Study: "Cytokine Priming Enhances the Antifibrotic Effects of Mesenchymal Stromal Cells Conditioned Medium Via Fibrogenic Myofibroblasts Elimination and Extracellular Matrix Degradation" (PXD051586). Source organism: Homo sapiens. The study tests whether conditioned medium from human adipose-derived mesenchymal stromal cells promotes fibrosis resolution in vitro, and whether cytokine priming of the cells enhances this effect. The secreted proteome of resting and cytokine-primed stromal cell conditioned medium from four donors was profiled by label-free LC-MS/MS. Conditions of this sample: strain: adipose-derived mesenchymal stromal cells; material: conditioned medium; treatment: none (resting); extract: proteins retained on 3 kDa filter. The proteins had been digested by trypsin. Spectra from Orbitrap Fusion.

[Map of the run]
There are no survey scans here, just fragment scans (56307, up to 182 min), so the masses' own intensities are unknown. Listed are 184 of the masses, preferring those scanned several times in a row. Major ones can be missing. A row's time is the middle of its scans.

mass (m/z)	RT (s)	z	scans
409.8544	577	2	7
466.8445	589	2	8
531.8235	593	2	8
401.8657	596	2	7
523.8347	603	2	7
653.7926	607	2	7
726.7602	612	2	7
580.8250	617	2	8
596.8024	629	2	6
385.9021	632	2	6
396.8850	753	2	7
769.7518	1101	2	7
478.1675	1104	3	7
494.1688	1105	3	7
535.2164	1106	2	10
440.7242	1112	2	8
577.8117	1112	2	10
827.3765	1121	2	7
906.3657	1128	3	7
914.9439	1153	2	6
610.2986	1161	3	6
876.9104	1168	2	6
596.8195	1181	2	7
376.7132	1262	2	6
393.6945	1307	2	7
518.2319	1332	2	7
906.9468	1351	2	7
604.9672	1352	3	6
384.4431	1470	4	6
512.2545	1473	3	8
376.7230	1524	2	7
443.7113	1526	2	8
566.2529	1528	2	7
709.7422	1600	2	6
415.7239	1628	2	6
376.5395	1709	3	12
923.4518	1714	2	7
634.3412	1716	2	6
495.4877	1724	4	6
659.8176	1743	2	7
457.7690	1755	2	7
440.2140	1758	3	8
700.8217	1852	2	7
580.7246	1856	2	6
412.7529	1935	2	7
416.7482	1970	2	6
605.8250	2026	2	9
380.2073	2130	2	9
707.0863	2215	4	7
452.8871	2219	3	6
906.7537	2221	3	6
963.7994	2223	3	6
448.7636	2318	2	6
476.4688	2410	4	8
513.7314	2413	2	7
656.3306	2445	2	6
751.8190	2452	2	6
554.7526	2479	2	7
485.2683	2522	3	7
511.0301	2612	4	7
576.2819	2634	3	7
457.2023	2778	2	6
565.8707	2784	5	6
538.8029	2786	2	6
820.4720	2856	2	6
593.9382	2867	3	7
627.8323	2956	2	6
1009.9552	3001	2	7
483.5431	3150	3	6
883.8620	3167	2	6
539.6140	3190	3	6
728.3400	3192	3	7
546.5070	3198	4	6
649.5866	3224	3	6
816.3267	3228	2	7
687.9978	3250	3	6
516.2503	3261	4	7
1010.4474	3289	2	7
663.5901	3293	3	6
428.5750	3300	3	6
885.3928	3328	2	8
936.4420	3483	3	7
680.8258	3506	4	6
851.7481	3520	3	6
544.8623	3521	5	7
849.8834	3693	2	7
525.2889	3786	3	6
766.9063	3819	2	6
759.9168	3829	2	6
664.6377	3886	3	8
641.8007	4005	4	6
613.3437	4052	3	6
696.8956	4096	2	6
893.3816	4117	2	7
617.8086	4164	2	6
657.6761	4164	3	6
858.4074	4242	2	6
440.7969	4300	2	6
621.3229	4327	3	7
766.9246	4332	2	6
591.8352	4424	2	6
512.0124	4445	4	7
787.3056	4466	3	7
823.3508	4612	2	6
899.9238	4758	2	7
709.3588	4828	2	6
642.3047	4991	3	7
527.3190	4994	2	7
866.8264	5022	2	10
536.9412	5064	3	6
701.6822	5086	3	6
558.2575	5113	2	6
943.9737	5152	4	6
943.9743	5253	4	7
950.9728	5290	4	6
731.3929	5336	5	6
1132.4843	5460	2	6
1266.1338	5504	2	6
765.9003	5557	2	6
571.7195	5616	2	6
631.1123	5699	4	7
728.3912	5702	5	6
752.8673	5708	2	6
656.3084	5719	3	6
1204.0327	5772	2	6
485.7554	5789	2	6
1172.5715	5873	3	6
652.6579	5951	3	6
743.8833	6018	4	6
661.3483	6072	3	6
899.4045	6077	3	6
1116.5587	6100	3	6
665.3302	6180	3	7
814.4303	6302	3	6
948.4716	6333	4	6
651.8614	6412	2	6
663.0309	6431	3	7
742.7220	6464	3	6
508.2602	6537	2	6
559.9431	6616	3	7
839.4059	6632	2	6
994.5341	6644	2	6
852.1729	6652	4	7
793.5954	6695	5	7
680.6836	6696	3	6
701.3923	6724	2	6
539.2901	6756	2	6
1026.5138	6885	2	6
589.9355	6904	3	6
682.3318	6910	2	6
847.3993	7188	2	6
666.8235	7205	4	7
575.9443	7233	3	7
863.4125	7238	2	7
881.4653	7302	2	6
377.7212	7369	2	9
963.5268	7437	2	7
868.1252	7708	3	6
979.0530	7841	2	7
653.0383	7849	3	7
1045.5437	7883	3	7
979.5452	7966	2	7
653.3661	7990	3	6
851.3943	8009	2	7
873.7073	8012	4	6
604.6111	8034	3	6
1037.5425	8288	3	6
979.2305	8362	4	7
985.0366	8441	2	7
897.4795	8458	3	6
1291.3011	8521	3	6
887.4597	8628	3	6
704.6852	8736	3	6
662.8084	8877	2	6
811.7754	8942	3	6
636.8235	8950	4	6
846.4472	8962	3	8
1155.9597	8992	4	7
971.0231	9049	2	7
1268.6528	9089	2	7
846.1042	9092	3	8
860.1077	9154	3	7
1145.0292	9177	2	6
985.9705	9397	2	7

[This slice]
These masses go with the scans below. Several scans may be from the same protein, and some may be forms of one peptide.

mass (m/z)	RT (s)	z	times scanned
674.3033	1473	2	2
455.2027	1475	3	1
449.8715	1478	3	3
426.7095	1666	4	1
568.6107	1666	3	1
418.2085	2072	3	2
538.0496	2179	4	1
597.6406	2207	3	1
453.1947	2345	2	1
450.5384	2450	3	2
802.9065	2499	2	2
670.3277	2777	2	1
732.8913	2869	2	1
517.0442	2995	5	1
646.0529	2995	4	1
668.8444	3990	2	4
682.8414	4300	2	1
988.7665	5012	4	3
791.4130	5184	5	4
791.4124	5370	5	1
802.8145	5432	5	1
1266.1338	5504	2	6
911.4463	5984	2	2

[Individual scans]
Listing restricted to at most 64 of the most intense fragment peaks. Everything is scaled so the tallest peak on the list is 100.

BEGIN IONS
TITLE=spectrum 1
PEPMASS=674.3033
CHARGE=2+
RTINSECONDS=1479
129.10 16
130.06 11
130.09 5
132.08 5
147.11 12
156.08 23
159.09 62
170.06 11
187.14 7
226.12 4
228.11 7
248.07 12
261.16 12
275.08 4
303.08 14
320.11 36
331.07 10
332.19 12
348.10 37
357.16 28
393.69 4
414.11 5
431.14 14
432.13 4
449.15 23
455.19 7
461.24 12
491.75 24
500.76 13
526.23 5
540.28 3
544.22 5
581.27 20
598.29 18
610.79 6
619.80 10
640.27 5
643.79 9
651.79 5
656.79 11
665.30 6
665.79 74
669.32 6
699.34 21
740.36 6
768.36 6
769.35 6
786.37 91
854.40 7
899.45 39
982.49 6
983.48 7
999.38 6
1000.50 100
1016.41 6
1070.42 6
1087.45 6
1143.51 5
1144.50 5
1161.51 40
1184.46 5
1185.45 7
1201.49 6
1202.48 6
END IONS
Fragment annotation: 147.11 = y1+ | 261.16 = y2+ | 332.19 = y3+ | 461.24 = y4+ | 598.29 = y5+ | 699.34 = y6+ | 786.37 = y7+ | 393.69 = y7++ | 899.45 = y8+ | 1000.50 = y9+ | 500.76 = y9++ | 1161.51 = y10+ | 581.27 = y10++ | 348.10 = b2+ | 449.15 = b3+ | 1016.41 = b8+ | 1087.45 = b9+ | 1201.49 = b10+ | 129.10 = y1-H2O+ | 130.09 = y1-NH3+ | 768.36 = y7-H2O+ | 769.35 = y7-NH3+ | 982.49 = y9-H2O+ | 983.48 = y9-NH3+ | 491.75 = y9-H2O++ | 1143.51 = y10-H2O+ | 1144.50 = y10-NH3+ | 431.14 = b3-H2O+ | 1184.46 = b10-NH3+ | 320.11 = a2+ | 665.30 = p-H2O++ | 665.79 = p-NH3++ | 455.19 = int STHE | 159.09 = immonium W | 1185.45 = b10-NH3+ isotope
Likeliest peptide: WC[Carboxymethyl]TISTHEANK
How sure: 99%
From: Serotransferrin (TF, Q29443, Bos taurus), a common contaminant

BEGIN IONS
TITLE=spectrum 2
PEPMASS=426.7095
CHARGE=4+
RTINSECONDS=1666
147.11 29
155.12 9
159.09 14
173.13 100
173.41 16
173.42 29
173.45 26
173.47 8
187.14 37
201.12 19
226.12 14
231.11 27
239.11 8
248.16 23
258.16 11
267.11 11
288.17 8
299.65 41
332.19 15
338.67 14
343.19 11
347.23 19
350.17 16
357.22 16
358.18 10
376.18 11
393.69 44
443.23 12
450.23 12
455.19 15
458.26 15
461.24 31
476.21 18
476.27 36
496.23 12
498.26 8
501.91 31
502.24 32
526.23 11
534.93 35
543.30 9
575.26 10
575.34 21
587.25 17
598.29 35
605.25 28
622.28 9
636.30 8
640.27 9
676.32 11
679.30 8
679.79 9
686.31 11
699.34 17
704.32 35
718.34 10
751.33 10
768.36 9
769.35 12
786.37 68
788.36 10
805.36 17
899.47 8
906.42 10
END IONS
Against scan 1, the neutral mass is about 356.22 Da heavier. The peaks in common include scan 1's y1+, y3+, y4+, y5+, y6+, y7+, y7++ and y8+. Shifted by that mass: scan 1's b2+ to 704.32 (b5+ here), b3+ to 805.36 (b6+ here).
Fragment annotation: 147.11 = y1+ | 332.19 = y3+ | 461.24 = y4+ | 598.29 = y5+ | 299.65 = y5++ | 699.34 = y6+ | 350.17 = y6++ | 786.37 = y7+ | 393.69 = y7++ | 899.47 = y8+ | 450.23 = y8++ | 501.91 = y12+++ | 534.93 = y13+++ | 201.12 = b2+ | 357.22 = b3+ | 543.30 = b4+ | 704.32 = b5+ | 805.36 = b6+ | 443.23 = y4-H2O+ | 768.36 = y7-H2O+ | 769.35 = y7-NH3+ | 686.31 = b5-H2O+ | 173.13 = a2+ | 676.32 = a5+ | 239.11 = int TH | 267.11 = int HE | 343.19 = int RW | 455.19 = int STHE | 605.25 = int RWC[Carboxymethyl]T | 159.09 = immonium W | 502.24 = y12+++ isotope
Likeliest peptide: TVRWC[Carboxymethyl]TISTHEANK
How sure: 99%
From: Serotransferrin (TF, Q29443, Bos taurus), a common contaminant

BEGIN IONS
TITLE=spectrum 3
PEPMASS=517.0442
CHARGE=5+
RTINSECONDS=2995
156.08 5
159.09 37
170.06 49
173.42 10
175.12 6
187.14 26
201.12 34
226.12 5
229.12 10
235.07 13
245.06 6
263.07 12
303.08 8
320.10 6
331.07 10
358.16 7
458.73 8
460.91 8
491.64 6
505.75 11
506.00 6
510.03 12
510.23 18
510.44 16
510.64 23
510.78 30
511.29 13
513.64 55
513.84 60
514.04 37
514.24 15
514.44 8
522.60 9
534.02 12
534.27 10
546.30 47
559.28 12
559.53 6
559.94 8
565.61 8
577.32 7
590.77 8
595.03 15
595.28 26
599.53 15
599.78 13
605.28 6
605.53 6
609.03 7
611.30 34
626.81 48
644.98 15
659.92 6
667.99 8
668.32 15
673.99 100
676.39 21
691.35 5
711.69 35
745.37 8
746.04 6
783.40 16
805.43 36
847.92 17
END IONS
Fragment annotation: 175.12 = y1+ | 510.78 = y8++ | 546.30 = y9++ | 626.81 = y10++ | 460.91 = y11+++ | 783.40 = y13++ | 522.60 = y13+++ | 847.92 = y14++ | 565.61 = y14+++ | 611.30 = y15+++ | 644.98 = y16+++ | 673.99 = y17+++ | 711.69 = y18+++ | 745.37 = y19+++ | 320.10 = a2+ | 513.64 = p-NH3^5 | 201.12 = int IS | 235.07 = int C[Carboxymethyl]T-CO | 245.06 = int C[Carboxymethyl]T-H2O | 263.07 = int C[Carboxymethyl]T | 159.09 = immonium W | 513.84 = p-NH3^5 isotope | 514.04 = p-NH3^5 2nd isotope | 514.24 = p-NH3^5 3rd isotope
Likeliest peptide: WC[Carboxymethyl]TISTHEANKC[Carboxymethyl]ASFRENVLR
How sure: 99%
From: Serotransferrin (TF, Q29443, Bos taurus), a common contaminant

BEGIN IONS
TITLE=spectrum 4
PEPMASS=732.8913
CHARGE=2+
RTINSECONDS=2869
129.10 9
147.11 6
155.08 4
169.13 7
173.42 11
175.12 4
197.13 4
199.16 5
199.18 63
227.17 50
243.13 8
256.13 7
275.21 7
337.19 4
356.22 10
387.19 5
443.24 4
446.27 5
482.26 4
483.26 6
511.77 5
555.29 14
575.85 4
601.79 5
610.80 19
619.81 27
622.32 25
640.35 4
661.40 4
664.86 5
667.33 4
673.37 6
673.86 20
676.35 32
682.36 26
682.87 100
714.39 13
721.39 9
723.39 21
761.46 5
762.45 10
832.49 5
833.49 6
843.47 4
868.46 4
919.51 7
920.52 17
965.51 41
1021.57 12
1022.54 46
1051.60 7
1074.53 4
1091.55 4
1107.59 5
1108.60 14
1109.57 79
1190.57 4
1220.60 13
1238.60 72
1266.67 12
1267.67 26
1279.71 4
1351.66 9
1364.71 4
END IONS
Fragment annotation: 147.11 = y1+ | 275.21 = y2+ | 622.32 = y5+ | 721.39 = y6+ | 868.46 = y7+ | 965.51 = y8+ | 483.26 = y8++ | 1022.54 = y9+ | 511.77 = y9++ | 1109.57 = y10+ | 555.29 = y10++ | 1238.60 = y11+ | 619.81 = y11++ | 676.35 = y12++ | 227.17 = b2+ | 356.22 = b3+ | 1190.57 = b11+ | 129.10 = y1-H2O+ | 1091.55 = y10-H2O+ | 1220.60 = y11-H2O+ | 610.80 = y11-H2O++ | 667.33 = y12-H2O++ | 482.26 = b5-H2O+ | 199.18 = a2+ | 155.08 = int GP | 243.13 = int LE | 387.19 = int LESG
Likeliest peptide: ILESGPFVSC[Carboxymethyl]VKK
How sure: 99%
From: Serotransferrin (TF, Q29443, Bos taurus), a common contaminant

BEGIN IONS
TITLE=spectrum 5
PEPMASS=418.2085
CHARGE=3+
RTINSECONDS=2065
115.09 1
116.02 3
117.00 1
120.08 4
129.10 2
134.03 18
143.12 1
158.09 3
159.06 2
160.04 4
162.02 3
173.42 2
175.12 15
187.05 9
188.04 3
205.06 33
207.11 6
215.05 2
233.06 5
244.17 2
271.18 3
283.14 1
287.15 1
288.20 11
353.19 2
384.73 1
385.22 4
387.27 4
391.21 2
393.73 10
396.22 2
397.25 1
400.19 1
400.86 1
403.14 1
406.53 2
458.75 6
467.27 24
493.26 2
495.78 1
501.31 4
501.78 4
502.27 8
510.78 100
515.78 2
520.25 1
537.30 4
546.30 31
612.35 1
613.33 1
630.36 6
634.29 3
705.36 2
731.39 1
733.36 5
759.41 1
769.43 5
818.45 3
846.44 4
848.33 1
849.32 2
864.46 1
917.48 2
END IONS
Against scan 3, this peptide measures about 1328.58 Da lighter. The peaks in common include that scan's y1+, y8++ and y9++.
Fragment annotation: 175.12 = y1+ | 288.20 = y2+ | 387.27 = y3+ | 501.31 = y4+ | 630.36 = y5+ | 393.73 = y6++ | 467.27 = y7++ | 510.78 = y8++ | 546.30 = y9++ | 233.06 = b2+ | 158.09 = y1-NH3+ | 271.18 = y2-NH3+ | 612.35 = y5-H2O+ | 613.33 = y5-NH3+ | 769.43 = y6-NH3+ | 384.73 = y6-H2O++ | 385.22 = y6-NH3++ | 458.75 = y7-NH3++ | 501.78 = y8-H2O++ | 502.27 = y8-NH3++ | 537.30 = y9-H2O++ | 215.05 = b2-H2O+ | 848.33 = b7-H2O+ | 849.32 = b7-NH3+ | 134.03 = a1+ | 205.06 = a2+ | 391.21 = int SFR | 400.19 = int REN | 520.25 = int SFRE | 120.08 = immonium F
Likeliest peptide: C[Carboxymethyl]ASFRENVLR
How sure: 99%
From: Serotransferrin (TF, Q29443, Bos taurus), a common contaminant

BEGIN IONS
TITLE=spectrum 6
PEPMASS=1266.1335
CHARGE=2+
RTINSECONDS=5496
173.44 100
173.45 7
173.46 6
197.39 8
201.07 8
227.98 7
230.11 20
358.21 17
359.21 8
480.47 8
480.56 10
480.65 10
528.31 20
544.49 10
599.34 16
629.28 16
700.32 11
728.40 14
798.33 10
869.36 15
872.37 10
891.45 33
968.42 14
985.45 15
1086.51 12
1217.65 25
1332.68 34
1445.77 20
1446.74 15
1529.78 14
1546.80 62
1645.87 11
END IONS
Fragment annotation: 230.11 = y2+ | 358.21 = y3+ | 528.31 = y5+ | 599.34 = y6+ | 728.40 = y7+ | 891.45 = y8+ | 1217.65 = y12+ | 1332.68 = y13+ | 1445.77 = y14+ | 1546.80 = y15+ | 1645.87 = y16+ | 629.28 = b6+ | 700.32 = b7+ | 985.45 = b10+ | 1086.51 = b11+ | 1529.78 = y15-NH3+ | 798.33 = b8-NH3+ | 869.36 = b9-NH3+ | 968.42 = b10-NH3+
Likeliest peptide: AISNNEADAVTLDGGLVYEAGLKPN
How sure: 99%
From: Serotransferrin (TF, Q29443, Bos taurus), a common contaminant

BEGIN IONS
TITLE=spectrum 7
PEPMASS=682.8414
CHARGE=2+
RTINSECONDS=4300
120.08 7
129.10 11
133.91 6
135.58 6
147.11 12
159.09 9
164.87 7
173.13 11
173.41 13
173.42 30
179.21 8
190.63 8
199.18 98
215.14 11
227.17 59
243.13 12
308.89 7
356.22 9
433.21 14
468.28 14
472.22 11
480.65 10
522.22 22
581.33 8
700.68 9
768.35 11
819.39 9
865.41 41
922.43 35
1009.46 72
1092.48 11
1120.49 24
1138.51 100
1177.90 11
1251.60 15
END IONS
Relative to scan 4, this peptide measures about 100.10 Da lighter. Shared peaks include scan 4's b2+, b3+ and y1+. Shifted by that mass, divided by the ion's charge: scan 4's y5+ to 522.22 (y4+ here), y7+ to 768.35 (y6+ here), y8+ to 865.41 (y7+ here), y8++ to 433.21 (y7++ here), y9+ to 922.43 (y8+ here).
Fragment annotation: 147.11 = y1+ | 522.22 = y4+ | 768.35 = y6+ | 865.41 = y7+ | 433.21 = y7++ | 922.43 = y8+ | 1009.46 = y9+ | 1138.51 = y10+ | 1251.60 = y11+ | 227.17 = b2+ | 356.22 = b3+ | 129.10 = y1-H2O+ | 1120.49 = y10-H2O+ | 199.18 = a2+ | 215.14 = int LE-CO | 243.13 = int LE | 120.08 = immonium F
Likeliest peptide: ILESGPFVS[Formyl]C[Carboxymethyl]VK
How sure: 90%
From: Serotransferrin (TF, Q29443, Bos taurus), a common contaminant

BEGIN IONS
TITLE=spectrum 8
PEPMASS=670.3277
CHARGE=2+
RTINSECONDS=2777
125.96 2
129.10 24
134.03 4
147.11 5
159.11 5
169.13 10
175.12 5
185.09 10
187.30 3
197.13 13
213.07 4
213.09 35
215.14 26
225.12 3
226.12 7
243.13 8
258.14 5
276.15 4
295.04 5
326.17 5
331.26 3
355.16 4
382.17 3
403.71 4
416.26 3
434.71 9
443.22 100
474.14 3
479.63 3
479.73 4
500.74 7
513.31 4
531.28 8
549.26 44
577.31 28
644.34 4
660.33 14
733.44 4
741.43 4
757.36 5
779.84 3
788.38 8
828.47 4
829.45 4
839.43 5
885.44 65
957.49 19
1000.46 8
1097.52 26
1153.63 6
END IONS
Fragment annotation: 175.12 = y1+ | 416.26 = y3+ | 531.28 = y4+ | 660.33 = y5+ | 788.38 = y6+ | 885.44 = y7+ | 443.22 = y7++ | 1000.46 = y8+ | 500.74 = y8++ | 1097.52 = y9+ | 549.26 = y9++ | 243.13 = b2+ | 434.71 = y7-NH3++ | 225.12 = b2-H2O+ | 215.14 = a2+ | 185.09 = int PD-CO | 213.09 = int PD | 226.12 = int PQ | 326.17 = int LPD | 355.16 = int PQE
Likeliest peptide: ELPDPQES[Formyl]IQR
How sure: 90%
From: Serotransferrin (TF, Q29443, Bos taurus), a common contaminant

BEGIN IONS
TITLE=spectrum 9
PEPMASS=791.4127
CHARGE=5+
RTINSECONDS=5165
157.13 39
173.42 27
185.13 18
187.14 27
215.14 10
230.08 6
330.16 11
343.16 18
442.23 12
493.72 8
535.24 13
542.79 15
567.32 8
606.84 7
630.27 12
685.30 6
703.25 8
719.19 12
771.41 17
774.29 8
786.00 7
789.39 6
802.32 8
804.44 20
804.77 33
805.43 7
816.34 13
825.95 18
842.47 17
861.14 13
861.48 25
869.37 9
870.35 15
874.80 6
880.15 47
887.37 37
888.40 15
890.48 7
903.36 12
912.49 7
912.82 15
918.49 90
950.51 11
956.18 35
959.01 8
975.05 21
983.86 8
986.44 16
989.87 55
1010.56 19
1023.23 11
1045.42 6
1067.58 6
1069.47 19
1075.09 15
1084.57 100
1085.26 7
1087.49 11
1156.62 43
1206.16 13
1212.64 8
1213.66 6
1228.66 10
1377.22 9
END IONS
Fragment annotation: 442.23 = y4+ | 789.39 = y7+ | 1084.57 = y10+ | 542.79 = y10++ | 606.84 = y11++ | 825.95 = y15++ | 975.05 = y18++ | 1010.56 = y19++ | 1075.09 = y20++ | 1156.62 = y21++ | 771.41 = y21+++ | 1206.16 = y22++ | 804.44 = y22+++ | 861.14 = y24+++ | 880.15 = y25+++ | 1377.22 = y26++ | 918.49 = y26+++ | 956.18 = y27+++ | 989.87 = y28+++ | 185.13 = b2+ | 630.27 = b6+ | 816.34 = b8+ | 887.37 = b9+ | 986.44 = b10+ | 1087.49 = b11+ | 869.37 = b9-H2O+ | 870.35 = b9-NH3+ | 1069.47 = b11-H2O+ | 157.13 = a2+ | 187.14 = int TL-CO | 215.14 = int TL | 230.08 = int N[Deamidated]N | 330.16 = int TLD | 343.16 = int LDGG | 567.32 = int PNNLK | 804.77 = y22+++ isotope | 861.48 = y24+++ isotope
Likeliest peptide: AISN[Deamidated]NEADAVTLDGGLVYEAGLKPNNLKPVVAEFHGTK
How sure: 50%
Lower-ranked matches: AISNN[Deamidated]EADAVTLDGGLVYEAGLKPNNLKPVVAEFHGTK 45%
Localization is not certain.
From: Serotransferrin (TF, Q29443, Bos taurus), a common contaminant

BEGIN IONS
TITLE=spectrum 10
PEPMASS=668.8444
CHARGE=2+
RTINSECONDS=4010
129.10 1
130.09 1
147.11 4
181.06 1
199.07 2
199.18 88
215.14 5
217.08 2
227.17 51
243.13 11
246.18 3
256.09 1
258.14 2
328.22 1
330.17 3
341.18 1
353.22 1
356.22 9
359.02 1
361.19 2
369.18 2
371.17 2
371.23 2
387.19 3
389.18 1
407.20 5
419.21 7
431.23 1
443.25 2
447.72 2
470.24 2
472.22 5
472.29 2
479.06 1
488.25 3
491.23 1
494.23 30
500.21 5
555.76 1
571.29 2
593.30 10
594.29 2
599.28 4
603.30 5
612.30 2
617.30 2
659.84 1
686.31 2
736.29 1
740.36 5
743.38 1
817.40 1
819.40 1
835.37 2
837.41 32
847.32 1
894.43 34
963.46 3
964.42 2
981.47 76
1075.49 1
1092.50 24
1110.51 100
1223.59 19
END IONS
Compared with scan 7, the neutral mass is about 27.99 Da lighter. Recurring here: that scan's b2+, b3+ and y1+. Shifted by that mass, divided by the ion's charge: that scan's y4+ to 494.23, y6+ to 740.36, y7+ to 837.41, y7++ to 419.21, y8+ to 894.43.
Fragment annotation: 147.11 = y1+ | 246.18 = y2+ | 407.20 = y3+ | 494.23 = y4+ | 593.30 = y5+ | 740.36 = y6+ | 837.41 = y7+ | 419.21 = y7++ | 894.43 = y8+ | 447.72 = y8++ | 981.47 = y9+ | 491.23 = y9++ | 1110.51 = y10+ | 555.76 = y10++ | 1223.59 = y11+ | 612.30 = y11++ | 227.17 = b2+ | 356.22 = b3+ | 443.25 = b4+ | 129.10 = y1-H2O+ | 130.09 = y1-NH3+ | 819.40 = y7-H2O+ | 963.46 = y9-H2O+ | 1092.50 = y10-H2O+ | 603.30 = y11-H2O++ | 199.18 = a2+ | 328.22 = a3+ | 659.84 = p-H2O++ | 199.07 = int ES-H2O | 215.14 = int LE-CO | 217.08 = int ES | 243.13 = int LE | 330.17 = int LES | 387.19 = int LESG | 389.18 = int SGPF | 431.23 = int PFVS
Likeliest peptide: ILESGPFVSC[Carboxymethyl]VK
How sure: 99%
From: Serotransferrin (TF, Q29443, Bos taurus), a common contaminant

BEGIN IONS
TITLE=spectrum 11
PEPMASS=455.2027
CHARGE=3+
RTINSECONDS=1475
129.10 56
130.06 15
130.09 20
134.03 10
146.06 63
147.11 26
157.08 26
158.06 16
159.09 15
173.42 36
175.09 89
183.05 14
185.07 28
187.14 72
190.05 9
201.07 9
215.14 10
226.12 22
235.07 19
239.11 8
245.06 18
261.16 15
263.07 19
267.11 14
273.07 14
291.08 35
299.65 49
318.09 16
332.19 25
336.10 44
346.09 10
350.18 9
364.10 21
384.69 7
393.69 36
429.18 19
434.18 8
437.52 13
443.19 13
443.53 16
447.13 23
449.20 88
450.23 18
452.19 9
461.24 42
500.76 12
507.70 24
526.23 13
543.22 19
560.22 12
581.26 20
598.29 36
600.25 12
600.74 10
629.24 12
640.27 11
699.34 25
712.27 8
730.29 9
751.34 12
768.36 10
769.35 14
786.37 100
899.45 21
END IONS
Against scan 1, the neutral mass is about 15.99 Da heavier. Recurring here: that scan's y4+, y5+, y6+, y7+, y7++, y8+, y9++ and y10++. Shifted by that mass: scan 1's b2+ to 364.10.
Fragment annotation: 147.11 = y1+ | 261.16 = y2+ | 332.19 = y3+ | 461.24 = y4+ | 598.29 = y5+ | 299.65 = y5++ | 699.34 = y6+ | 350.18 = y6++ | 786.37 = y7+ | 393.69 = y7++ | 899.45 = y8+ | 450.23 = y8++ | 500.76 = y9++ | 581.26 = y10++ | 364.10 = b2+ | 452.19 = b7++ | 129.10 = y1-H2O+ | 130.09 = y1-NH3+ | 768.36 = y7-H2O+ | 769.35 = y7-NH3+ | 384.69 = y7-H2O++ | 346.09 = b2-H2O+ | 447.13 = b3-H2O+ | 560.22 = b4-H2O+ | 507.70 = b8-H2O++ | 543.22 = b9-H2O++ | 175.09 = a1+ | 336.10 = a2+ | 449.20 = p-H2O+++ | 187.14 = int TI-CO | 215.14 = int TI | 235.07 = int C[Carboxymethyl]T-CO | 239.11 = int TH | 245.06 = int C[Carboxymethyl]T-H2O | 263.07 = int C[Carboxymethyl]T | 267.11 = int HE | 159.09 = immonium W
Likeliest peptide: W[Oxidation]C[Carboxymethyl]TISTHEANK
How sure: 90%
From: Serotransferrin (TF, Q29443, Bos taurus), a common contaminant

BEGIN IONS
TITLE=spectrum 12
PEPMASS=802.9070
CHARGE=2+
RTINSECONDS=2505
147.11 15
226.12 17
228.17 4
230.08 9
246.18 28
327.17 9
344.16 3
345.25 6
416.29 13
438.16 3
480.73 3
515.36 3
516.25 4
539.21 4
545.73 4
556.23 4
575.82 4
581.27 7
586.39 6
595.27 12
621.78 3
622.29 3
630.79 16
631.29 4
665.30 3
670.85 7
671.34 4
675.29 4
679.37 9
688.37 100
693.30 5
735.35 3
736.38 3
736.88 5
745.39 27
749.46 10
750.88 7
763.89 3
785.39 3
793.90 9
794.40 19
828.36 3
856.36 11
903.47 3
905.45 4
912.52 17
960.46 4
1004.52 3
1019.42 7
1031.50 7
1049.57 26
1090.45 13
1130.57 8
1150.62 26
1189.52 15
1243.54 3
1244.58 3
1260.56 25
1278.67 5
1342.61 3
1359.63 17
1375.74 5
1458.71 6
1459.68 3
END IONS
Fragment annotation: 147.11 = y1+ | 246.18 = y2+ | 345.25 = y3+ | 416.29 = y4+ | 515.36 = y5+ | 586.39 = y6+ | 749.46 = y7+ | 912.52 = y8+ | 1049.57 = y9+ | 1150.62 = y10+ | 575.82 = y10++ | 1278.67 = y11+ | 1375.74 = y12+ | 688.37 = y12++ | 745.39 = y13++ | 230.08 = b2+ | 556.23 = b5+ | 693.30 = b6+ | 856.36 = b7+ | 1019.42 = b8+ | 1090.45 = b9+ | 545.73 = b9++ | 1189.52 = b10+ | 595.27 = b10++ | 1260.56 = b11+ | 630.79 = b11++ | 1359.63 = b12+ | 1458.71 = b13+ | 228.17 = y2-H2O+ | 679.37 = y12-H2O++ | 736.38 = y13-H2O++ | 736.88 = y13-NH3++ | 438.16 = b4-NH3+ | 539.21 = b5-NH3+ | 675.29 = b6-H2O+ | 1243.54 = b11-NH3+ | 621.78 = b11-H2O++ | 1342.61 = b12-NH3+ | 665.30 = a6+ | 828.36 = a7+ | 793.90 = p-H2O++ | 794.40 = p-NH3++ | 226.12 = int PQ | 327.17 = int PQT | 622.29 = b11-H2O++ isotope
Likeliest peptide: DNPQTHYYAVAVVK
How sure: 99%
From: Serotransferrin (TF, Q29443, Bos taurus), a common contaminant

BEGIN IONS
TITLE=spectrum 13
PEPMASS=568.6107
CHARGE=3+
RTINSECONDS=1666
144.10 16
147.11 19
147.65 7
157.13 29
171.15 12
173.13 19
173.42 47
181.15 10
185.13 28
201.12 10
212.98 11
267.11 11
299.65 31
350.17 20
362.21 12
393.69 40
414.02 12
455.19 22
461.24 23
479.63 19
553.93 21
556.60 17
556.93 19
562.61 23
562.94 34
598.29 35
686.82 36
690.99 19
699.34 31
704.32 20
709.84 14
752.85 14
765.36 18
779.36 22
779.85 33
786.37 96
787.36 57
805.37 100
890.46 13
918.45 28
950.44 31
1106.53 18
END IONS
The same neutral mass as scan 2, in a different charge state and at about the same time. The peaks in common include scan 2's y1+, y4+, y5+, y5++, y6+, y6++, y7+ and y7++.
Fragment annotation: 147.11 = y1+ | 461.24 = y4+ | 598.29 = y5+ | 299.65 = y5++ | 699.34 = y6+ | 350.17 = y6++ | 786.37 = y7+ | 393.69 = y7++ | 201.12 = b2+ | 704.32 = b5+ | 805.37 = b6+ | 918.45 = b7+ | 1106.53 = b9+ | 686.82 = b11++ | 779.36 = b13++ | 787.36 = b6-H2O+ | 173.13 = a2+ | 562.61 = p-H2O+++ | 562.94 = p-NH3+++ | 267.11 = int HE | 455.19 = int STHE | 779.85 = b13++ isotope
Likeliest peptide: TVRWC[Carboxymethyl]TISTHEANK
How sure: 99%
From: Serotransferrin (TF, Q29443, Bos taurus), a common contaminant

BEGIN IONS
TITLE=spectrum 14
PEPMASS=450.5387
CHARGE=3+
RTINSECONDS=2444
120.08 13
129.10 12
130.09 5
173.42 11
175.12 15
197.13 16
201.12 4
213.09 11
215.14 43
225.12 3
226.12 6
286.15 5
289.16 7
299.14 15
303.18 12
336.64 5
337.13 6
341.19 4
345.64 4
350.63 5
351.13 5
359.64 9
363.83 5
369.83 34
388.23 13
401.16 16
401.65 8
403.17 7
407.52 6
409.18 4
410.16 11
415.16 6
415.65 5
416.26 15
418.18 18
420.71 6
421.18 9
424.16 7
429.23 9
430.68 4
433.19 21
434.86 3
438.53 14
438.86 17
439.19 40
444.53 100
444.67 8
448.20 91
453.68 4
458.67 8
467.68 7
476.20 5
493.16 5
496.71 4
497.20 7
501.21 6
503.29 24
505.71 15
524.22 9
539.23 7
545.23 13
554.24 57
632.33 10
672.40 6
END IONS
Relative to scan 8, this peptide measures about 9.95 Da heavier. Recurring here: that scan's y1+ and y3+. Moved by the same mass, divided by the ion's charge: scan 8's y8++ to 505.71, y9++ to 554.24.
Fragment annotation: 175.12 = y1+ | 303.18 = y2+ | 416.26 = y3+ | 503.29 = y4+ | 632.33 = y5+ | 429.23 = y7++ | 505.71 = y8++ | 554.24 = y9++ | 369.83 = y9+++ | 407.52 = y10+++ | 493.16 = b4+ | 286.15 = y2-NH3+ | 420.71 = y7-NH3++ | 496.71 = y8-H2O++ | 497.20 = y8-NH3++ | 545.23 = y9-H2O++ | 225.12 = b2-H2O+ | 215.14 = a2+ | 444.53 = p-H2O+++
Likeliest peptide: ELPDPQESIQR plus a calcium ion in place of two protons (+37.947 Da), site not determined
How sure: 90%
From: Serotransferrin (TF, Q29443, Bos taurus), a common contaminant

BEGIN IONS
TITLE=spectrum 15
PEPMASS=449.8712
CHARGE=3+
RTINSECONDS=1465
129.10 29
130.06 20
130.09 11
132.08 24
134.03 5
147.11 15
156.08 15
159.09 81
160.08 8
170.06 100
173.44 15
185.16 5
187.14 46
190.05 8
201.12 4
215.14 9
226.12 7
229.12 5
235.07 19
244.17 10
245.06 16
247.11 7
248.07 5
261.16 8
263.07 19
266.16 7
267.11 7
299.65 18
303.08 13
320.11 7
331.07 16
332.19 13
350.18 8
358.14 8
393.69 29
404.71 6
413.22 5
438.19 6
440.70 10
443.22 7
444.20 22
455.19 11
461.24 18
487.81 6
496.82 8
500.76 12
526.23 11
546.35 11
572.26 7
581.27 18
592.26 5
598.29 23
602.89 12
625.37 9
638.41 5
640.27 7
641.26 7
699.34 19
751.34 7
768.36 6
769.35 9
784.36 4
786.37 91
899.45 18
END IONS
Same neutral mass as scan 1, in a different charge state and at about the same time. Recurring here: scan 1's y4+, y5+, y6+, y7+, y7++, y8+, y9++ and y10++.
Fragment annotation: 147.11 = y1+ | 261.16 = y2+ | 332.19 = y3+ | 461.24 = y4+ | 598.29 = y5+ | 299.65 = y5++ | 699.34 = y6+ | 350.18 = y6++ | 786.37 = y7+ | 393.69 = y7++ | 899.45 = y8+ | 500.76 = y9++ | 581.27 = y10++ | 129.10 = y1-H2O+ | 130.09 = y1-NH3+ | 443.22 = y4-H2O+ | 768.36 = y7-H2O+ | 769.35 = y7-NH3+ | 572.26 = y10-H2O++ | 320.11 = a2+ | 187.14 = int TI-CO | 201.12 = int IS | 215.14 = int TI | 235.07 = int C[Carboxymethyl]T-CO | 245.06 = int C[Carboxymethyl]T-H2O | 263.07 = int C[Carboxymethyl]T | 267.11 = int HE | 455.19 = int STHE | 159.09 = immonium W
Likeliest peptide: WC[Carboxymethyl]TISTHEANK
How sure: 99%
From: Serotransferrin (TF, Q29443, Bos taurus), a common contaminant

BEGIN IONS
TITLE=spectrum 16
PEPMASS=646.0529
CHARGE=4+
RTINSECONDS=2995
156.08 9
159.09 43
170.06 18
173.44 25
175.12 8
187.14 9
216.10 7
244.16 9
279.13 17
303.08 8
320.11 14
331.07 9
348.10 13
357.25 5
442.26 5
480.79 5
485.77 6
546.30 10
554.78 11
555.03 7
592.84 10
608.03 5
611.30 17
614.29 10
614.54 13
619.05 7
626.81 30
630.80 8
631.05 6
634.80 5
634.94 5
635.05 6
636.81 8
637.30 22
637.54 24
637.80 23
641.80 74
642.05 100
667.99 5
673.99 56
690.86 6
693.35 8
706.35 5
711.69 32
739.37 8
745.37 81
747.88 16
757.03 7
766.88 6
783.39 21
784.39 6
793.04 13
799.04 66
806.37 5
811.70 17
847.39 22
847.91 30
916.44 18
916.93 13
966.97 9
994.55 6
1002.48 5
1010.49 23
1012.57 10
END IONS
The same neutral mass as scan 3, at another charge and at about the same time. Shared peaks include that scan's y9++, y10++, y13++, y14++, y15+++, y17+++, y18+++ and y19+++.
Fragment annotation: 175.12 = y1+ | 546.30 = y9++ | 626.81 = y10++ | 690.86 = y11++ | 747.88 = y12++ | 783.39 = y13++ | 847.91 = y14++ | 916.44 = y15++ | 611.30 = y15+++ | 966.97 = y16++ | 1010.49 = y17++ | 673.99 = y17+++ | 711.69 = y18+++ | 745.37 = y19+++ | 799.04 = y20+++ | 348.10 = b2+ | 739.37 = y12-NH3++ | 320.11 = a2+ | 641.80 = p-NH3++++ | 159.09 = immonium W | 642.05 = p-NH3++++ isotope
Likeliest peptide: WC[Carboxymethyl]TISTHEANKC[Carboxymethyl]ASFRENVLR
How sure: 99%
From: Serotransferrin (TF, Q29443, Bos taurus), a common contaminant

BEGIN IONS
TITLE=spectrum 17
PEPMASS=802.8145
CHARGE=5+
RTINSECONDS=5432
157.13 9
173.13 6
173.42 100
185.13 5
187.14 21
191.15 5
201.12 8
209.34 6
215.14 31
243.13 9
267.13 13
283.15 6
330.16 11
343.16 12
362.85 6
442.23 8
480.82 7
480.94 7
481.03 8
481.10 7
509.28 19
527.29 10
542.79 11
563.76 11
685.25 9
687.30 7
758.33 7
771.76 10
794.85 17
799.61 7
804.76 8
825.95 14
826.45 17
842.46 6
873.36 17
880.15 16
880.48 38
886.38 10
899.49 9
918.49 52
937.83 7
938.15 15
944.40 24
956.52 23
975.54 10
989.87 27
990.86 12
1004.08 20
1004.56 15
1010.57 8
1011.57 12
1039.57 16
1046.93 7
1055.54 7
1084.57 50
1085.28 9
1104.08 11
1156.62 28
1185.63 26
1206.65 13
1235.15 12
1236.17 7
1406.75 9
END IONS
Fragment annotation: none made
Likeliest peptide: not identified

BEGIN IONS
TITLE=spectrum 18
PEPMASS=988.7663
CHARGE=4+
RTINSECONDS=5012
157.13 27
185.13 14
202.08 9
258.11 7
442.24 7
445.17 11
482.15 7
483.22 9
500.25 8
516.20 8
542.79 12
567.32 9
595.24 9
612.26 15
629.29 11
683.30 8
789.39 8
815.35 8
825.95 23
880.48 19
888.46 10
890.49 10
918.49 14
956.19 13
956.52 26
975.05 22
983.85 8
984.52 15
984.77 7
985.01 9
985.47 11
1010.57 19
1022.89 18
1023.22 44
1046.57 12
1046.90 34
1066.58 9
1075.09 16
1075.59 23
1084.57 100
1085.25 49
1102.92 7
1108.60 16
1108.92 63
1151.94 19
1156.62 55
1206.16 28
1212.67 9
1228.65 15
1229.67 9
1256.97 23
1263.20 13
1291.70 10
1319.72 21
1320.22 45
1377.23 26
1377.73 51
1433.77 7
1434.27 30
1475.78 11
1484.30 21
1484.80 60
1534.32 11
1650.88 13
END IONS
Fragment annotation: 442.24 = y4+ | 789.39 = y7+ | 888.46 = y8+ | 1084.57 = y10+ | 542.79 = y10++ | 1212.67 = y11+ | 1650.88 = y15+ | 825.95 = y15++ | 975.05 = y18++ | 1010.57 = y19++ | 1075.09 = y20++ | 1156.62 = y21++ | 1206.16 = y22++ | 1319.72 = y25++ | 1377.23 = y26++ | 918.49 = y26+++ | 1433.77 = y27++ | 956.19 = y27+++ | 1484.30 = y28++ | 1022.89 = y29+++ | 1046.57 = y30+++ | 1108.60 = y32+++ | 185.13 = b2+ | 500.25 = b5+ | 629.29 = b6+ | 815.35 = b8+ | 1475.78 = y28-NH3++ | 483.22 = b5-NH3+ | 612.26 = b6-NH3+ | 683.30 = b7-NH3+ | 157.13 = a2+ | 202.08 = int SN | 258.11 = int ADA | 445.17 = int SNNE | 567.32 = int PNNLK | 956.52 = y27+++ isotope | 1023.22 = y29+++ isotope | 1046.90 = y30+++ isotope | 1075.59 = y20++ isotope | 1320.22 = y25++ isotope | 1377.73 = y26++ isotope | 1484.80 = y28++ isotope
Likeliest peptide: AISNNEADAVTLDGGLVYEAGLKPNNLKPVVAEFHGTK
How sure: 99%
From: Serotransferrin (TF, Q29443, Bos taurus), a common contaminant

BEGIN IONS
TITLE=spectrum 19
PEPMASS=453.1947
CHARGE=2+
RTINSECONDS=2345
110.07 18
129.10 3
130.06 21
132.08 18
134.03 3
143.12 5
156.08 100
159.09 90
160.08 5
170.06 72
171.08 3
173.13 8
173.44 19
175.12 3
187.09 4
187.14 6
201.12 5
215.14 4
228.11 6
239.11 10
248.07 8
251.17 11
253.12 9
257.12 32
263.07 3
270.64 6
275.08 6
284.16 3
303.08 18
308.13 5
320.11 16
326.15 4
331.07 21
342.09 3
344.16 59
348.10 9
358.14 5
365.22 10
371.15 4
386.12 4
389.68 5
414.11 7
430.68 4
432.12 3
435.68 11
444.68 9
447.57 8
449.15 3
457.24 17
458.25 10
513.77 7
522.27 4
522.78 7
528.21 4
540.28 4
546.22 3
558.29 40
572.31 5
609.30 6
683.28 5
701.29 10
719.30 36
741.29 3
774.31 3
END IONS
Against scan 15, the neutral mass is about 442.22 Da lighter. Shifted by that mass: scan 15's y5+ to 156.08 (y1+ here), y6+ to 257.12 (y2+ here), y7+ to 344.16 (y3+ here), y8+ to 457.24 (y4+ here).
Fragment annotation: 156.08 = y1+ | 257.12 = y2+ | 344.16 = y3+ | 457.24 = y4+ | 558.29 = y5+ | 719.30 = y6+ | 348.10 = b2+ | 449.15 = b3+ | 239.11 = y2-H2O+ | 326.15 = y3-H2O+ | 540.28 = y5-H2O+ | 270.64 = y5-H2O++ | 701.29 = y6-H2O+ | 320.11 = a2+ | 444.68 = p-NH3++ | 173.13 = int IS-CO | 187.14 = int TI-CO | 201.12 = int IS | 215.14 = int TI | 263.07 = int C[Carboxymethyl]T | 110.07 = immonium H | 159.09 = immonium W
Likeliest peptide: WC[Carboxymethyl]TISTH
How sure: 99%
From: Serotransferrin (TF, Q29443, Bos taurus), a common contaminant

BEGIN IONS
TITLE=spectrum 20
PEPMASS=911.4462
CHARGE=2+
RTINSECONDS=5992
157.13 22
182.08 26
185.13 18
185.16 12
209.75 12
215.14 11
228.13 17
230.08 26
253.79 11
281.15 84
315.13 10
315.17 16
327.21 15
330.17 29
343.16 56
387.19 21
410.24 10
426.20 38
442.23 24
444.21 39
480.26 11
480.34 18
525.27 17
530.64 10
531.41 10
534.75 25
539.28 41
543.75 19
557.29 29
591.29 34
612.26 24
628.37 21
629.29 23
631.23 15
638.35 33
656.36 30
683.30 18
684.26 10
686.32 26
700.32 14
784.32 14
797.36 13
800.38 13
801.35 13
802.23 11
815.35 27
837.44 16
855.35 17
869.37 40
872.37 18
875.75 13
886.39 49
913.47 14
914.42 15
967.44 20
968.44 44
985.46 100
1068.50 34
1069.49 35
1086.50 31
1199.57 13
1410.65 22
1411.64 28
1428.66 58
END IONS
Relative to scan 6, the neutral mass is about 709.37 Da lighter. The peaks in common include scan 6's b6+, b7+, b10+ and b11+. Shifted by that mass: that scan's y8+ to 182.08 (y1+ here), y15+ to 837.44 (y8+ here).
Fragment annotation: 182.08 = y1+ | 281.15 = y2+ | 837.44 = y8+ | 185.13 = b2+ | 629.29 = b6+ | 700.32 = b7+ | 815.35 = b8+ | 886.39 = b9+ | 985.46 = b10+ | 1086.50 = b11+ | 1428.66 = b15+ | 612.26 = b6-NH3+ | 683.30 = b7-NH3+ | 869.37 = b9-NH3+ | 967.44 = b10-H2O+ | 968.44 = b10-NH3+ | 1068.50 = b11-H2O+ | 1410.65 = b15-H2O+ | 1411.64 = b15-NH3+ | 157.13 = a2+ | 215.14 = int TL | 228.13 = int GGL | 230.08 = int DGG | 315.13 = int NEA | 315.17 = int ISN | 330.17 = int TLD | 343.16 = int LDGG | 387.19 = int DAVT | 1069.49 = b11-H2O+ isotope
Likeliest peptide: AISNNEADAVTLDGGLVY
How sure: 99%
From: Serotransferrin (TF, Q29443, Bos taurus), a common contaminant

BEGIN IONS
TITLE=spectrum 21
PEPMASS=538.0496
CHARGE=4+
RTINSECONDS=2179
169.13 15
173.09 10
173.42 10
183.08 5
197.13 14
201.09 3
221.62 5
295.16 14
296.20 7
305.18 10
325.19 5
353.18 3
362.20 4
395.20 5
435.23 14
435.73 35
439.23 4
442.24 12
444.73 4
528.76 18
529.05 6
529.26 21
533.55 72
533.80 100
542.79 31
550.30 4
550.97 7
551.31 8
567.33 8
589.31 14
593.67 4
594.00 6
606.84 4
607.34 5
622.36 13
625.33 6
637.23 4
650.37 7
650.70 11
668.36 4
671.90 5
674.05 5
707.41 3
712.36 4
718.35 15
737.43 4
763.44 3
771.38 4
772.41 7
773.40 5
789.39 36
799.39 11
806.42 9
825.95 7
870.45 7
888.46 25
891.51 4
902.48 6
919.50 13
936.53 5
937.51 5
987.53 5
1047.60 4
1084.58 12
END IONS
Relative to scan 18, this peptide measures about 1802.87 Da lighter. Recurring here: that scan's y4+, y7+, y8+, y10+, y10++ and y15++.
Fragment annotation: 305.18 = y3+ | 442.24 = y4+ | 221.62 = y4++ | 589.31 = y5+ | 295.16 = y5++ | 718.35 = y6+ | 789.39 = y7+ | 395.20 = y7++ | 888.46 = y8+ | 444.73 = y8++ | 987.53 = y9+ | 1084.58 = y10+ | 542.79 = y10++ | 362.20 = y10+++ | 606.84 = y11++ | 825.95 = y15++ | 550.97 = y15+++ | 593.67 = y16+++ | 650.37 = y18+++ | 674.05 = y19+++ | 201.09 = b2+ | 937.51 = b9+ | 668.36 = b19+++ | 771.38 = y7-H2O+ | 870.45 = y8-H2O+ | 183.08 = b2-H2O+ | 353.18 = b4-H2O+ | 806.42 = b8-H2O+ | 919.50 = b9-H2O+ | 1047.60 = b10-H2O+ | 622.36 = b12-H2O++ | 671.90 = b13-H2O++ | 707.41 = b14-H2O++ | 173.09 = a2+ | 533.55 = p-H2O++++ | 533.80 = p-NH3++++ | 169.13 = int PV-CO | 197.13 = int PV | 296.20 = int PVV | 439.23 = int PNNL | 567.33 = int PNNLK | 551.31 = y15+++ isotope | 594.00 = y16+++ isotope | 607.34 = y11++ isotope | 650.70 = y18+++ isotope
Likeliest peptide: EAGLKPNNLKPVVAEFHGTK
How sure: 99%
From: Serotransferrin (TF, Q29443, Bos taurus), a common contaminant

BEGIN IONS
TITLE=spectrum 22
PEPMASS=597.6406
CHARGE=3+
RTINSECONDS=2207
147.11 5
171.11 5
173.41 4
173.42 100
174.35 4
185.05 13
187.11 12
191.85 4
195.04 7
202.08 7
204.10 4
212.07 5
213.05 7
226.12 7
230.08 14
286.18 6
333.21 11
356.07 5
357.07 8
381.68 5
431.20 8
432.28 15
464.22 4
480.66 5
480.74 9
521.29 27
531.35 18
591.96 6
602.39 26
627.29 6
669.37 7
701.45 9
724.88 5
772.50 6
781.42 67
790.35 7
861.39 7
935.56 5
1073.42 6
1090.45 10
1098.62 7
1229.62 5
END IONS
Relative to scan 12, the neutral mass is about 186.10 Da heavier. Recurring here: that scan's b2+, b9+ and y1+. Moved by the same mass: that scan's y2+ to 432.28 (y3+ here), y3+ to 531.35 (y4+ here), y4+ to 602.39 (y5+ here), y5+ to 701.45 (y6+ here), y6+ to 772.50 (y7+ here).
Fragment annotation: 147.11 = y1+ | 333.21 = y2+ | 432.28 = y3+ | 531.35 = y4+ | 602.39 = y5+ | 701.45 = y6+ | 772.50 = y7+ | 935.56 = y8+ | 1098.62 = y9+ | 781.42 = y13++ | 521.29 = y13+++ | 230.08 = b2+ | 1090.45 = b9+ | 212.07 = b2-H2O+ | 213.05 = b2-NH3+ | 1073.42 = b9-NH3+ | 202.08 = a2+ | 591.96 = p-NH3+++ | 171.11 = int AV | 226.12 = int PQ | 286.18 = int VK[Carboxymethyl] | 464.22 = int PQTH | 627.29 = int PQTHY | 790.35 = int PQTHYY
Likeliest peptide: DNPQTHYYAVAVVK[Carboxymethyl]K
How sure: 70%
From: Serotransferrin (TF, Q29443, Bos taurus), a common contaminant, if the peptide is right

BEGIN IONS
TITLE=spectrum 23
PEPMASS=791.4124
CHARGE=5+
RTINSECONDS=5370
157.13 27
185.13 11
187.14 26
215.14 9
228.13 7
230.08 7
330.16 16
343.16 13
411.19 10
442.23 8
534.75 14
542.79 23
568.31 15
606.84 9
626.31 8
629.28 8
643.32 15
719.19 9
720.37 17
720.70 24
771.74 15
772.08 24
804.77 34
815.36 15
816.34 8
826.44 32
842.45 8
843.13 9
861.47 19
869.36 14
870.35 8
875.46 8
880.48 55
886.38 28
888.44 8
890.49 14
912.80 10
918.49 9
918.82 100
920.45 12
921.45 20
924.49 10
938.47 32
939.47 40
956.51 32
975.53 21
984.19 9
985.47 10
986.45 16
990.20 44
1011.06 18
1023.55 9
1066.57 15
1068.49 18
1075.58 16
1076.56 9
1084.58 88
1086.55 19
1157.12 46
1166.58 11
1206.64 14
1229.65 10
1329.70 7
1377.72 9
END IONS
Against scan 18, the neutral mass is about 0.99 Da heavier. Shared peaks include scan 18's b2+, b6+, b8+, y4+, y8+, y10+ and y10++. Shifted by that mass, divided by the ion's charge: scan 18's y15++ to 826.44, y18++ to 975.53, y19++ to 1011.06, y20++ to 1075.58, y21++ to 1157.12.
Fragment annotation: 442.23 = y4+ | 888.44 = y8+ | 1084.58 = y10+ | 542.79 = y10++ | 606.84 = y11++ | 826.44 = y15++ | 890.49 = y16++ | 975.53 = y18++ | 1011.06 = y19++ | 1075.58 = y20++ | 1157.12 = y21++ | 771.74 = y21+++ | 1206.64 = y22++ | 804.77 = y22+++ | 842.45 = y23+++ | 861.47 = y24+++ | 880.48 = y25+++ | 1377.72 = y26++ | 918.82 = y26+++ | 956.51 = y27+++ | 990.20 = y28+++ | 185.13 = b2+ | 629.28 = b6+ | 815.36 = b8+ | 886.38 = b9+ | 1066.57 = y10-H2O+ | 869.36 = b9-NH3+ | 1068.49 = b11-H2O+ | 157.13 = a2+ | 187.14 = int TL-CO | 215.14 = int TL | 228.13 = int GGL | 230.08 = int NN[Deamidated] | 330.16 = int TLD | 343.16 = int NN[Deamidated]L | 568.31 = int PNN[Deamidated]LK | 772.08 = y21+++ isotope
Likeliest peptide: AISNNEADAVTLDGGLVYEAGLKPNN[Deamidated]LKPVVAEFHGTK
How sure: 50%
Lower-ranked matches: AISNNEADAVTLDGGLVYEAGLKPN[Deamidated]NLKPVVAEFHGTK 45%
Localization is not certain.
From: Serotransferrin (TF, Q29443, Bos taurus), a common contaminant

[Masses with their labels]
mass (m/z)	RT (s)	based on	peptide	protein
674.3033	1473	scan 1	WC[Carboxymethyl]TISTHEANK	TF of Bos taurus, a contaminant
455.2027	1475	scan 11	W[Oxidation]C[Carboxymethyl]TISTHEANK	TF of Bos taurus, a contaminant
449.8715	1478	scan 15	WC[Carboxymethyl]TISTHEANK	TF of Bos taurus, a contaminant
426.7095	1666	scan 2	TVRWC[Carboxymethyl]TISTHEANK	TF of Bos taurus, a contaminant
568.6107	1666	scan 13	TVRWC[Carboxymethyl]TISTHEANK	TF of Bos taurus, a contaminant
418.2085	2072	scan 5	C[Carboxymethyl]ASFRENVLR	TF of Bos taurus, a contaminant
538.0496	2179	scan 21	EAGLKPNNLKPVVAEFHGTK	TF of Bos taurus, a contaminant
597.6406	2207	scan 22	DNPQTHYYAVAVVK[Carboxymethyl]K (uncertain)	TF of Bos taurus, a contaminant, if the peptide is right
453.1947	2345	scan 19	WC[Carboxymethyl]TISTH	TF of Bos taurus, a contaminant
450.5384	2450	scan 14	ELPDPQESIQR, carrying a calcium ion in place of two protons (+37.947 Da) at an undetermined site	TF of Bos taurus, a contaminant
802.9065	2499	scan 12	DNPQTHYYAVAVVK	TF of Bos taurus, a contaminant
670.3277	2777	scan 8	ELPDPQES[Formyl]IQR	TF of Bos taurus, a contaminant
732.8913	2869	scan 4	ILESGPFVSC[Carboxymethyl]VKK	TF of Bos taurus, a contaminant
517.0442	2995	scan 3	WC[Carboxymethyl]TISTHEANKC[Carboxymethyl]ASFRENVLR	TF of Bos taurus, a contaminant
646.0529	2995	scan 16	WC[Carboxymethyl]TISTHEANKC[Carboxymethyl]ASFRENVLR	TF of Bos taurus, a contaminant
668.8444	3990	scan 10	ILESGPFVSC[Carboxymethyl]VK	TF of Bos taurus, a contaminant
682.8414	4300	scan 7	ILESGPFVS[Formyl]C[Carboxymethyl]VK	TF of Bos taurus, a contaminant
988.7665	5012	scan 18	AISNNEADAVTLDGGLVYEAGLKPNNLKPVVAEFHGTK	TF of Bos taurus, a contaminant
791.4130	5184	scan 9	AISN[Deamidated]NEADAVTLDGGLVYEAGLKPNNLKPVVAEFHGTK (site uncertain)	TF of Bos taurus, a contaminant
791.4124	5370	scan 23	AISNNEADAVTLDGGLVYEAGLKPNN[Deamidated]LKPVVAEFHGTK (site uncertain)	TF of Bos taurus, a contaminant
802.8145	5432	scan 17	unlabelled	-
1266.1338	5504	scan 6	AISNNEADAVTLDGGLVYEAGLKPN	TF of Bos taurus, a contaminant
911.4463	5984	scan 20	AISNNEADAVTLDGGLVY	TF of Bos taurus, a contaminant

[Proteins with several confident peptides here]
- Scans 1, 2, 3, 4, 5, 6, 7, 8, 9, 10, 11, 12, 13, 14, 15, 16, 18, 19, 20, 21 and 23: 13 peptides of Serotransferrin (TF, Q29443, Bos taurus), a common contaminant. These scans cover residues 24-60, 69-120 and 156-166 of its 704 residues. Scan 22 may belong here too.